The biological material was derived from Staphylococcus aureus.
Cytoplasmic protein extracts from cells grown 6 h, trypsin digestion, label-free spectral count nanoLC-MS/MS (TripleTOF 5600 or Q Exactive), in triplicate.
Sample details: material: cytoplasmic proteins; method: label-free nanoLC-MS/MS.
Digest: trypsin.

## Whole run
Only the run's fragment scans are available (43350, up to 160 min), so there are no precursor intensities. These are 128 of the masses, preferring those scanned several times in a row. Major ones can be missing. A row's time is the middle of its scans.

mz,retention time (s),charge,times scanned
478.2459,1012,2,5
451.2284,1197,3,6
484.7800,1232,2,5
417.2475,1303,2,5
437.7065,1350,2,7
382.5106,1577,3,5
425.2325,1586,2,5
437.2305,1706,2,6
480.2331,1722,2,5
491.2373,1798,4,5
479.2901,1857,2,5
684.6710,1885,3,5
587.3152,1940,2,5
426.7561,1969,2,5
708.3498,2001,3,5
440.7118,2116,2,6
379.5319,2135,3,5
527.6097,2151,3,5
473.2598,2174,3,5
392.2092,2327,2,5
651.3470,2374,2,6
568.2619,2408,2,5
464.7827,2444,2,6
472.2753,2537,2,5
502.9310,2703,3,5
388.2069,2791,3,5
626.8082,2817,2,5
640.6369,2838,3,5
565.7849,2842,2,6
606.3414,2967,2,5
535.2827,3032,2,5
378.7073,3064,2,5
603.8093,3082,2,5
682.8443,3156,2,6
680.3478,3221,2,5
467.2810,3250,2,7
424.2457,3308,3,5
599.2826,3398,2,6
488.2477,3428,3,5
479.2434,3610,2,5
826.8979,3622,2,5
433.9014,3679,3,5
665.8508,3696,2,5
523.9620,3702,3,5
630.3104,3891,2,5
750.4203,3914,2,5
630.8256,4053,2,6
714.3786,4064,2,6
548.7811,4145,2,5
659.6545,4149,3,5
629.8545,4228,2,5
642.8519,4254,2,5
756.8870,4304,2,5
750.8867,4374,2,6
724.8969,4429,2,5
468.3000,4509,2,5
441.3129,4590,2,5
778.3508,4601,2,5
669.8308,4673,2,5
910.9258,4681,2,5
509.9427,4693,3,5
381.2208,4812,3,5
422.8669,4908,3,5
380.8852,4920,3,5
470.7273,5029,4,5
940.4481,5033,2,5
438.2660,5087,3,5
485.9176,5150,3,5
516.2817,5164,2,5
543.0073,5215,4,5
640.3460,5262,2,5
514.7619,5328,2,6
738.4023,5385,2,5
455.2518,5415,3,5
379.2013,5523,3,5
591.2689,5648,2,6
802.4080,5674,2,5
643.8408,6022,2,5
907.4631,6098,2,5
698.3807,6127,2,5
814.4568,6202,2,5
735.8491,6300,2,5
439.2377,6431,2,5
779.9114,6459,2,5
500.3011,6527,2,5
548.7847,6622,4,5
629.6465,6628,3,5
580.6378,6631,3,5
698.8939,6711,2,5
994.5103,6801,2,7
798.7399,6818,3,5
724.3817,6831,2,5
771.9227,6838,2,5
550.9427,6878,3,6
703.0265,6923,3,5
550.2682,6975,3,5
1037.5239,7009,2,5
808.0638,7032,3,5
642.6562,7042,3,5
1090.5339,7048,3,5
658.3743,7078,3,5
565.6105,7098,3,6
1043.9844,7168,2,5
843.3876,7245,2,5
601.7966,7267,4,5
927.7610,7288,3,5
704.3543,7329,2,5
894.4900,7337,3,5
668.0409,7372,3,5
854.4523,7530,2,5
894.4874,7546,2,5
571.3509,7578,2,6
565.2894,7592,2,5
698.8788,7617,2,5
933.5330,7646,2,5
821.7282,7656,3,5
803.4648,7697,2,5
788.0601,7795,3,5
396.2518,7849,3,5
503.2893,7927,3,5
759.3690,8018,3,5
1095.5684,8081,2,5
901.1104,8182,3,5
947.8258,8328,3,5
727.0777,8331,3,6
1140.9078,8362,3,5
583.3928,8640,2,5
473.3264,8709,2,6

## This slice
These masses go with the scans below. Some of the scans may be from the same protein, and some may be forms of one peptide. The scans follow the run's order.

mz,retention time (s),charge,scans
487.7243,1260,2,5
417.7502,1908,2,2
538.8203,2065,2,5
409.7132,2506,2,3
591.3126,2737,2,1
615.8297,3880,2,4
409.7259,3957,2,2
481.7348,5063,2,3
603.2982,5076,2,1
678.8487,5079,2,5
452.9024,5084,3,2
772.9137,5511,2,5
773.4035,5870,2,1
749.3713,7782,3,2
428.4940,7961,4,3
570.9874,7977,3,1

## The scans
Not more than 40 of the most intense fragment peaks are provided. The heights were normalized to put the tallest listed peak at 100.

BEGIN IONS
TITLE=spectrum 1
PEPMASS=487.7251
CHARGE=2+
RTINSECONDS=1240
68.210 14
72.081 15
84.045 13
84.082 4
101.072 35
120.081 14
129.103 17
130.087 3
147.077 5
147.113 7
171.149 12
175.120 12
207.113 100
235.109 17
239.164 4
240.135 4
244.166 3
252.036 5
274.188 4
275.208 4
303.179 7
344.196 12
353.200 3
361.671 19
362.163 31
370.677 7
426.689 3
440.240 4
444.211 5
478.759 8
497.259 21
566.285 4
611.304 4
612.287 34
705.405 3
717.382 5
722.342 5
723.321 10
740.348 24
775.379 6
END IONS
Interpretation: SFQN[Deamidated]GHQR
Assignment confidence: confident, 99%
From: Xanthine phosphoribosyltransferase (xpt, Q99WJ1)
Identified fragments: imm(Q-NH3) 84.045 | imm(Q) 101.072 | imm(F) 120.081 | y1+ 175.120 | a2+ 207.113 | b2+ 235.109 | y2+ 303.179 | y6-NH3++ 362.163 | y6++ 370.677 | y3+ 440.240 | y7++ 444.211 | y4+ 497.259 | y5+ 612.287 | y6-NH3+ 723.321 | y6+ 740.348

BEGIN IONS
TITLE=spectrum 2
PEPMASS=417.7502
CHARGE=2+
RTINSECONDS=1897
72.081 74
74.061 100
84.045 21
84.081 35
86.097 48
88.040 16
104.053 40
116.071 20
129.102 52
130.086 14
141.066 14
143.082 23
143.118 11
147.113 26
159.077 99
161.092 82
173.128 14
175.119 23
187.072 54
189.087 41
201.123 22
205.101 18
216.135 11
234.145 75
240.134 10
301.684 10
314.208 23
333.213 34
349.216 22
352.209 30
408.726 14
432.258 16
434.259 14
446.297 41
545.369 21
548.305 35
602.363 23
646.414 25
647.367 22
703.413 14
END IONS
Interpretation: TSTVIVSK
Assignment confidence: confident, 99%
From: Xanthine phosphoribosyltransferase (xpt, Q99WJ1)
Identified fragments: imm(V) 72.081 | a1+ 74.061 | imm(K-NH3) 84.081 | imm(L/I) 86.097 | y1-H2O+ 129.102 | y1-NH3+ 130.086 | y1+ 147.113 | a2+ 161.092 | int(TV-CO) 173.128 | b2+ 189.087 | int(TV) 201.123 | y2-H2O+ 216.135 | y2+ 234.145 | int(TVI) 314.208 | y3+ 333.213 | y4+ 446.297 | y5+ 545.369 | y6+ 646.414

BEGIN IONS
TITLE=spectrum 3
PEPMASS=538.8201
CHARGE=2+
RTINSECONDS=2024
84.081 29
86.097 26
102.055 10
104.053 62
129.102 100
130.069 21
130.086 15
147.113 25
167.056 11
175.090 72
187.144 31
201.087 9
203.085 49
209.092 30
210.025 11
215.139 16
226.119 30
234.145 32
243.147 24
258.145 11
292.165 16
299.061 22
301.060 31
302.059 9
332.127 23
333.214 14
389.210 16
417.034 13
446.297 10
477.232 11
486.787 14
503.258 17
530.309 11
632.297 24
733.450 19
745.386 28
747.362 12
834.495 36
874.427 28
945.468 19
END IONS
Against scan 2, the neutral mass is about 242.14 Da heavier. The peaks in common include that scan's y1+, y2+, y3+ and y4+.
Interpretation: NKTSTVIVSK
Assignment confidence: confident, 99%
From: Xanthine phosphoribosyltransferase (xpt, Q99WJ1)
Identified fragments: imm(K-NH3) 84.081 | imm(L/I) 86.097 | y1-H2O+ 129.102 | y1-NH3+ 130.086 | y1+ 147.113 | b2-NH3+ 226.119 | y2+ 234.145 | b2+ 243.147 | y3+ 333.214 | y4+ 446.297 | parent-NH3++ 530.309 | y7+ 733.450 | y8+ 834.495
Probable co-eluting peptide: MAELENNQK/2 at m/z 538.76, with b2+ 203.085 | b3+ 332.127 | y4+ 503.258 | y5+ 632.297 | y6+ 745.386 | y7+ 874.427 | y8+ 945.468

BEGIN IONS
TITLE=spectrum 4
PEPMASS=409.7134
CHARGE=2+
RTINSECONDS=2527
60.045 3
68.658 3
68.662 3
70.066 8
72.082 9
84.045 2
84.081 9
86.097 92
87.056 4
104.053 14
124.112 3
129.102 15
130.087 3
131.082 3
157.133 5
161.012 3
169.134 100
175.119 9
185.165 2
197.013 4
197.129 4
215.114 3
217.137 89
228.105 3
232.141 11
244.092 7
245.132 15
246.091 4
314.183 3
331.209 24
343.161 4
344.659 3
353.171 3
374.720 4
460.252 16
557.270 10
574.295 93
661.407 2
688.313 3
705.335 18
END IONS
Interpretation: LMNEVGR
Assignment confidence: confident, 99%
From: Xanthine phosphoribosyltransferase (xpt, Q99WJ1)
Identified fragments: imm(V) 72.082 | imm(E-H2O) 84.045 | imm(L/I) 86.097 | imm(N) 87.056 | imm(M) 104.053 | y1+ 175.119 | y2-NH3+ 215.114 | a2+ 217.137 | y2+ 232.141 | int(NE) 244.092 | b2+ 245.132 | int(MN) 246.091 | y3-NH3+ 314.183 | y3+ 331.209 | int(NEV) 343.161 | y6-NH3++ 344.659 | y6++ 353.171 | y4+ 460.252 | y5-NH3+ 557.270 | y5+ 574.295 | y6-NH3+ 688.313 | y6+ 705.335

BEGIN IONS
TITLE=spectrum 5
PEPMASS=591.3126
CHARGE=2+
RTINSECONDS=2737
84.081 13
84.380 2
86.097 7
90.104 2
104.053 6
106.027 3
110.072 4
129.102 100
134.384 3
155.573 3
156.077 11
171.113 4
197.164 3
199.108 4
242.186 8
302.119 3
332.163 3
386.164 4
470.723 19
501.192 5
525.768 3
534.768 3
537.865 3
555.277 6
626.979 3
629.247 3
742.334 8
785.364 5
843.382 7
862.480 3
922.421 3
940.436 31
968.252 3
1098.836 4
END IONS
Interpretation: IKPTIQDTEH
Assignment confidence: confident, 99%
From: DUF1027 domain-containing protein (GF572_08795, A0A6A8FZW1)
Identified fragments: imm(K-NH3) 84.081 | imm(L/I) 86.097 | imm(H) 110.072 | y1+ 156.077 | b2+ 242.186 | y3+ 386.164 | y8++ 470.723 | y4+ 501.192 | y9-H2O++ 525.768 | y9++ 534.768 | int(PTIQD) 555.277 | y5+ 629.247 | y6+ 742.334 | y7+ 843.382 | y8-H2O+ 922.421 | y8+ 940.436

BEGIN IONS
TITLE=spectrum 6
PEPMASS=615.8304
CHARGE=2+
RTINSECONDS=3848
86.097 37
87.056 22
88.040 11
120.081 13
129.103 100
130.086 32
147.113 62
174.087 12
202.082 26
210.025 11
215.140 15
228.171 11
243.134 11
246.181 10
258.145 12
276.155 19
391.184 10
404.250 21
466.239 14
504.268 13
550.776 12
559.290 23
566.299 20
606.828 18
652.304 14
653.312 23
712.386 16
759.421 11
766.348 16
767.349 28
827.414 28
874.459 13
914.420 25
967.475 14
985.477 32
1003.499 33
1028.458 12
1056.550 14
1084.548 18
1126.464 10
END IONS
Interpretation: VKEDGVVIDEK
Assignment confidence: confident, 99%
From: Xanthine phosphoribosyltransferase (xpt, Q99WJ1)
Identified fragments: imm(L/I) 86.097 | imm(D) 88.040 | y1-H2O+ 129.103 | y1-NH3+ 130.086 | y1+ 147.113 | b2+ 228.171 | y2-H2O+ 258.145 | y2+ 276.155 | y3+ 391.184 | y4+ 504.268 | y10++ 566.299 | parent-H2O++ 606.828 | y7+ 759.421 | y8+ 874.459 | y9-H2O+ 985.477 | y9+ 1003.499 | b10+ 1084.548

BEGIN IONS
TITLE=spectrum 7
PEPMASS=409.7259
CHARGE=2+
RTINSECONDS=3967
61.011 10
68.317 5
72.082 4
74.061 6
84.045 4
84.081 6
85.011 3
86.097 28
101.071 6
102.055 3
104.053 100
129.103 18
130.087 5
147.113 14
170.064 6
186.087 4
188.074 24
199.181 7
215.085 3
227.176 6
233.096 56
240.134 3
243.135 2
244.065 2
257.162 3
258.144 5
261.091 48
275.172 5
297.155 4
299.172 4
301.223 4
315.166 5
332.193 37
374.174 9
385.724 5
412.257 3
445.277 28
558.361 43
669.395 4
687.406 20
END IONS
Interpretation: MELLGQK
Assignment confidence: confident, 99%
From: Xanthine phosphoribosyltransferase (xpt, Q99WJ1)
Identified fragments: imm(E-H2O) 84.045 | imm(K-NH3) 84.081 | imm(L/I) 86.097 | imm(Q) 101.071 | imm(E) 102.055 | imm(M) 104.053 | y1-H2O+ 129.103 | y1-NH3+ 130.087 | y1+ 147.113 | int(GQ) 186.087 | int(LL-CO) 199.181 | int(LL) 227.176 | a2+ 233.096 | int(EL) 243.135 | y2-H2O+ 257.162 | y2-NH3+ 258.144 | b2+ 261.091 | y2+ 275.172 | int(LGQ) 299.172 | y3-NH3+ 315.166 | y3+ 332.193 | b3+ 374.174 | int(LLGQ) 412.257 | y4+ 445.277 | y5+ 558.361 | y6-H2O+ 669.395 | y6+ 687.406

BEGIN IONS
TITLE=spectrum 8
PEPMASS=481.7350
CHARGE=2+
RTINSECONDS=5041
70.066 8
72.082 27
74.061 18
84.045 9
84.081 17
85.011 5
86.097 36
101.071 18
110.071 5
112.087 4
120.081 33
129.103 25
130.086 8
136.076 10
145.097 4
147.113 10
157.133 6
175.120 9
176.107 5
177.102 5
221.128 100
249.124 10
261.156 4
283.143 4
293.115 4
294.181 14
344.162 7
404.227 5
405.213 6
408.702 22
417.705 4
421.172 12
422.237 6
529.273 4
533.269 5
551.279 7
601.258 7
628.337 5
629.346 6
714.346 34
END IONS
Interpretation: TFYEQFK
Assignment confidence: confident, 99%
From: Xanthine phosphoribosyltransferase (xpt, Q99WJ1)
Identified fragments: a1+ 74.061 | imm(E-H2O) 84.045 | imm(K-NH3) 84.081 | imm(Q) 101.071 | imm(F) 120.081 | y1-H2O+ 129.103 | y1-NH3+ 130.086 | imm(Y) 136.076 | y1+ 147.113 | a2+ 221.128 | b2+ 249.124 | int(YE) 293.115 | y2+ 294.181 | y3-H2O+ 404.227 | y3-NH3+ 405.213 | int(YEQ) 421.172 | y3+ 422.237 | y4-H2O+ 533.269 | y4+ 551.279 | y5+ 714.346

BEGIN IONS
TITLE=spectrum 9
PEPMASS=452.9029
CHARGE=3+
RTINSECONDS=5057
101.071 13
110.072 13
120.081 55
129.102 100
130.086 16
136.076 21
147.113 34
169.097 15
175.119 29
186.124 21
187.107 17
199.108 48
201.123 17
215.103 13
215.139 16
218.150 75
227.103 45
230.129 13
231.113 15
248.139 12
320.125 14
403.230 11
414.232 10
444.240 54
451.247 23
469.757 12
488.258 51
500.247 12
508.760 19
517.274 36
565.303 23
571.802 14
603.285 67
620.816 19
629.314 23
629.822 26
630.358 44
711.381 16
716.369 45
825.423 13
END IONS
Interpretation: VDGFLNHQIDAK
Assignment confidence: confident, 99%
From: Xanthine phosphoribosyltransferase (xpt, Q99WJ1)
Identified fragments: imm(Q) 101.071 | imm(H) 110.072 | imm(F) 120.081 | y1-H2O+ 129.102 | y1-NH3+ 130.086 | y1+ 147.113 | a2+ 187.107 | y2-NH3+ 201.123 | b2+ 215.103 | y2+ 218.150 | int(DGF) 320.125 | y8++ 469.757 | y10++ 571.802 | y11++ 629.314 | y6+ 711.381 | y7+ 825.423

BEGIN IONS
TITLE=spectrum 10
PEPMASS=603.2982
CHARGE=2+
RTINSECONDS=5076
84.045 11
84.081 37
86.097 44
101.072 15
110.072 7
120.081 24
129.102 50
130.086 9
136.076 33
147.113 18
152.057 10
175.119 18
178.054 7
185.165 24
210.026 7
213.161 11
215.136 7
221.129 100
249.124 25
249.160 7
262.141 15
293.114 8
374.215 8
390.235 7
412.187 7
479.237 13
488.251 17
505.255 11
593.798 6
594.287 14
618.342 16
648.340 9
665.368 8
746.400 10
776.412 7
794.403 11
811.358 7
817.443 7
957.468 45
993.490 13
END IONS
Compared with scan 8, the neutral mass is about 243.13 Da heavier. Recurring here: that scan's b2+ and y1+. Shifted by that mass: that scan's y3+ to 665.368 (y5+ here), y4+ to 794.403 (y6+ here), y5+ to 957.468 (y7+ here).
Interpretation: TFYEQFKDK
Assignment confidence: confident, 99%
From: Xanthine phosphoribosyltransferase (xpt, Q99WJ1)
Identified fragments: imm(E-H2O) 84.045 | imm(K-NH3) 84.081 | imm(Q) 101.072 | imm(F) 120.081 | y1-H2O+ 129.102 | y1-NH3+ 130.086 | imm(Y) 136.076 | y1+ 147.113 | a2+ 221.129 | b2+ 249.124 | y2+ 262.141 | int(YE) 293.114 | y3+ 390.235 | b3+ 412.187 | y7++ 479.237 | parent-H2O++ 594.287 | y5-NH3+ 648.340 | y5+ 665.368 | y6+ 794.403 | y7+ 957.468

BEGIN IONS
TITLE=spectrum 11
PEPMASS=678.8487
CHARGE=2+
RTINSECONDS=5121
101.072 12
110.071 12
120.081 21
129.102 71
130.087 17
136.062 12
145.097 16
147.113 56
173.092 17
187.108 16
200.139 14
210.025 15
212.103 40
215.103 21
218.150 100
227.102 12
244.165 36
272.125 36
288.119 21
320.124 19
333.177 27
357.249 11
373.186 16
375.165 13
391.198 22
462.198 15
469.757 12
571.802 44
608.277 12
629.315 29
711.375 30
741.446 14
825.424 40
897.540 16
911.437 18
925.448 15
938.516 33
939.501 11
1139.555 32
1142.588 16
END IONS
Same neutral mass as scan 9, in a different charge state. The peaks in common include scan 9's b2+, y1+, y2+, y6+, y7+, y8++, y10++ and y11++.
Interpretation: VDGFLNHQIDAK
Assignment confidence: confident, 99%
From: Xanthine phosphoribosyltransferase (xpt, Q99WJ1)
Identified fragments: imm(Q) 101.072 | imm(H) 110.071 | imm(F) 120.081 | y1-H2O+ 129.102 | y1-NH3+ 130.087 | y1+ 147.113 | a2+ 187.108 | y2-H2O+ 200.139 | b2+ 215.103 | y2+ 218.150 | b3+ 272.125 | int(DGF) 320.124 | y3+ 333.177 | y8++ 469.757 | y10++ 571.802 | y11++ 629.315 | y6+ 711.375 | y7+ 825.424 | b8+ 911.437 | b10+ 1139.555 | y10+ 1142.588

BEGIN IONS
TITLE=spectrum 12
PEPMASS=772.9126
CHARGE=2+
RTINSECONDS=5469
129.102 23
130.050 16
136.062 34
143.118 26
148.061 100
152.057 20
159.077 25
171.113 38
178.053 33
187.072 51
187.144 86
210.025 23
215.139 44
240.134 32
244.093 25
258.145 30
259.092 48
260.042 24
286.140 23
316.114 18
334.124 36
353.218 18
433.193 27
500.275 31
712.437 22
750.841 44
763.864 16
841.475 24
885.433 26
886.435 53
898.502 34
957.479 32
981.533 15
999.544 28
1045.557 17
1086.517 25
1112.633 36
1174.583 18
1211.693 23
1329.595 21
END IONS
Interpretation: VASLEGNKVTLVGEE
Assignment confidence: confident, 99%
From: Xanthine phosphoribosyltransferase (xpt, Q99WJ1)
Identified fragments: y1-H2O+ 130.050 | a2+ 143.118 | y1+ 148.061 | int(AS) 159.077 | b2+ 171.113 | int(EG) 187.072 | int(TL-CO) 187.144 | int(TL) 215.139 | b3-H2O+ 240.134 | b3+ 258.145 | y2-H2O+ 259.092 | int(VGE) 286.140 | y3-H2O+ 316.114 | y3+ 334.124 | b4-H2O+ 353.218 | y4+ 433.193 | b5+ 500.275 | b9+ 898.502 | b10-H2O+ 981.533 | b10+ 999.544 | y10+ 1045.557 | b11+ 1112.633 | b12+ 1211.693

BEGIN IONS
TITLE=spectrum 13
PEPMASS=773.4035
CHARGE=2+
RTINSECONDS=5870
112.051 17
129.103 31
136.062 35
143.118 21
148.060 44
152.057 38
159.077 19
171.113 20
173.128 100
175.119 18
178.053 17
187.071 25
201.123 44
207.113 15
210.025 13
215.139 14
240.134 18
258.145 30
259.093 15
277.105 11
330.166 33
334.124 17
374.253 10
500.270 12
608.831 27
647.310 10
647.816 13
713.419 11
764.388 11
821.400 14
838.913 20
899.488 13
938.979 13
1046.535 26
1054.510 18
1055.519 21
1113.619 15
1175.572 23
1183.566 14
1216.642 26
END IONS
Relative to scan 12, the neutral mass is about 0.98 Da heavier. Shared peaks include that scan's b2+, b3+, b5+, y1+ and y3+. Shifted by that mass: scan 12's b9+ to 899.488, b11+ to 1113.619, y10+ to 1046.535.
Interpretation: VASLEGN[Deamidated]KVTLVGEE
Assignment confidence: fairly confident, 95%
From: Xanthine phosphoribosyltransferase (xpt, Q99WJ1)
Identified fragments: a2+ 143.118 | y1+ 148.060 | b2+ 171.113 | b3-H2O+ 240.134 | b3+ 258.145 | y2-H2O+ 259.093 | y2+ 277.105 | int(SLE) 330.166 | y3+ 334.124 | b5+ 500.270 | parent-H2O++ 764.388 | b9+ 899.488 | y10+ 1046.535 | b11+ 1113.619 | y11+ 1175.572

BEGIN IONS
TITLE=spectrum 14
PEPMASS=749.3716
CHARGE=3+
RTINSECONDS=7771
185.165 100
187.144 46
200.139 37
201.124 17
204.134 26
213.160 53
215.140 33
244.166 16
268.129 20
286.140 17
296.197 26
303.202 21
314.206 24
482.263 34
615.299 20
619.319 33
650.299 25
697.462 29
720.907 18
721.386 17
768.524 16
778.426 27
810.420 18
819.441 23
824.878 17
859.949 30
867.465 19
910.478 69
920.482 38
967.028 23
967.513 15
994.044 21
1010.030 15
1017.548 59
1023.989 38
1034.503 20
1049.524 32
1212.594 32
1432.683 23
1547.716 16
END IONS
Interpretation: AKPSTLTDGYYETSIHSFTK
Assignment confidence: confident, 99%
From: Xanthine phosphoribosyltransferase (xpt, Q99WJ1)
Identified fragments: b2+ 200.139 | int(PST-H2O) 268.129 | int(PST) 286.140 | y4+ 482.263 | int(PSTLTD) 615.299 | y5+ 619.319 | y7+ 819.441 | y14++ 824.878 | y8+ 920.482 | y18++ 1023.989 | b10+ 1034.503 | y9+ 1049.524 | y10+ 1212.594 | y12+ 1432.683 | y13+ 1547.716

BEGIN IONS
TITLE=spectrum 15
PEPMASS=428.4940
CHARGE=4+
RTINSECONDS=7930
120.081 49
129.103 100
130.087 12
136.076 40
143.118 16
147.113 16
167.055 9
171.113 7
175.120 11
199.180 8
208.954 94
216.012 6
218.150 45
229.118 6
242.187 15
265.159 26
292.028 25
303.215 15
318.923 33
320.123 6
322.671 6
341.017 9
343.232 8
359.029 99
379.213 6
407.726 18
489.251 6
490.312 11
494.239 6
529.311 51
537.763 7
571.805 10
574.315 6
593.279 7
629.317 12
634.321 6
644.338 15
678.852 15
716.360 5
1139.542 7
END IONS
Compared with scan 9, this peptide measures about 354.26 Da heavier. The peaks in common include scan 9's y1+, y2+, y10++ and y11++.
Interpretation: ILKVDGFLNHQIDAK
Assignment confidence: fairly confident, 90%
From: Xanthine phosphoribosyltransferase (xpt, Q99WJ1)
Identified fragments: imm(F) 120.081 | y1-H2O+ 129.103 | y1-NH3+ 130.087 | y1+ 147.113 | a2+ 199.180 | y2+ 218.150 | int(DGF) 320.123 | int(HQID) 494.239 | y10++ 571.805 | y5+ 574.315 | y11++ 629.317 | y12++ 678.852

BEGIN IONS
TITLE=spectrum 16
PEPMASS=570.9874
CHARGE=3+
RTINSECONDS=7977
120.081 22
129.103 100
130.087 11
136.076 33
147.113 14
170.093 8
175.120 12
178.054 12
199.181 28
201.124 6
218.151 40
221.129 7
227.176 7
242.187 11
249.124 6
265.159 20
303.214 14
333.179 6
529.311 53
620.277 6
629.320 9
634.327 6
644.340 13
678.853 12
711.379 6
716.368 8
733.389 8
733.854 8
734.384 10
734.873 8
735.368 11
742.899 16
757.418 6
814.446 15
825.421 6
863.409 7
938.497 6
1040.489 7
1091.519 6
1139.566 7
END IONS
Same neutral mass as scan 15, at another charge. Recurring here: that scan's y1+, y2+, y11++ and y12++.
Interpretation: ILKVDGFLNHQIDAK
Assignment confidence: confident, 99%
From: Xanthine phosphoribosyltransferase (xpt, Q99WJ1)
Identified fragments: imm(F) 120.081 | y1-H2O+ 129.103 | y1-NH3+ 130.087 | y1+ 147.113 | a2+ 199.181 | y2-NH3+ 201.124 | y2+ 218.151 | b2+ 227.176 | y3+ 333.179 | y11++ 629.320 | y12++ 678.853 | y6+ 711.379 | y13-NH3++ 734.384 | y13++ 742.899 | y7+ 825.421 | y8+ 938.497
Probable co-eluting peptide: KLTFENYGLDPEKR/3 at m/z 570.63, with y1+ 175.120 | b2+ 242.187 | y2+ 303.214 | y4+ 529.311 | y5+ 644.340 | b6+ 733.389 | y6+ 757.418 | y7+ 814.446

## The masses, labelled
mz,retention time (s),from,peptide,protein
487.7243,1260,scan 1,SFQN[Deamidated]GHQR,xpt
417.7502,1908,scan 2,TSTVIVSK,xpt
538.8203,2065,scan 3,NKTSTVIVSK,xpt
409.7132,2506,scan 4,LMNEVGR,xpt
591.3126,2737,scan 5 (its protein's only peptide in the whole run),IKPTIQDTEH,DUF1027 domain-containing protein (A0A6A8FZW1) (rests on one peptide)
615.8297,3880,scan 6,VKEDGVVIDEK,xpt
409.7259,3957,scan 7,MELLGQK,xpt
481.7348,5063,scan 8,TFYEQFK,xpt
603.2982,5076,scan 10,TFYEQFKDK,xpt
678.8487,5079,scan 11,VDGFLNHQIDAK,xpt
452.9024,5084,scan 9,VDGFLNHQIDAK,xpt
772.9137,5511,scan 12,VASLEGNKVTLVGEE,xpt
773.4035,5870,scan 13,VASLEGN[Deamidated]KVTLVGEE,xpt
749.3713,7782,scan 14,AKPSTLTDGYYETSIHSFTK,xpt
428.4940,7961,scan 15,ILKVDGFLNHQIDAK,xpt
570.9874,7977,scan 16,ILKVDGFLNHQIDAK,xpt

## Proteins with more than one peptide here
- Scans 1, 2, 3, 4, 6, 7, 8, 9, 10, 11, 12, 13, 14, 15 and 16: 12 peptides of Xanthine phosphoribosyltransferase (xpt, Q99WJ1). These scans cover residues 1-49, 82-111, 157-164 and 178-192 of its 192 residues.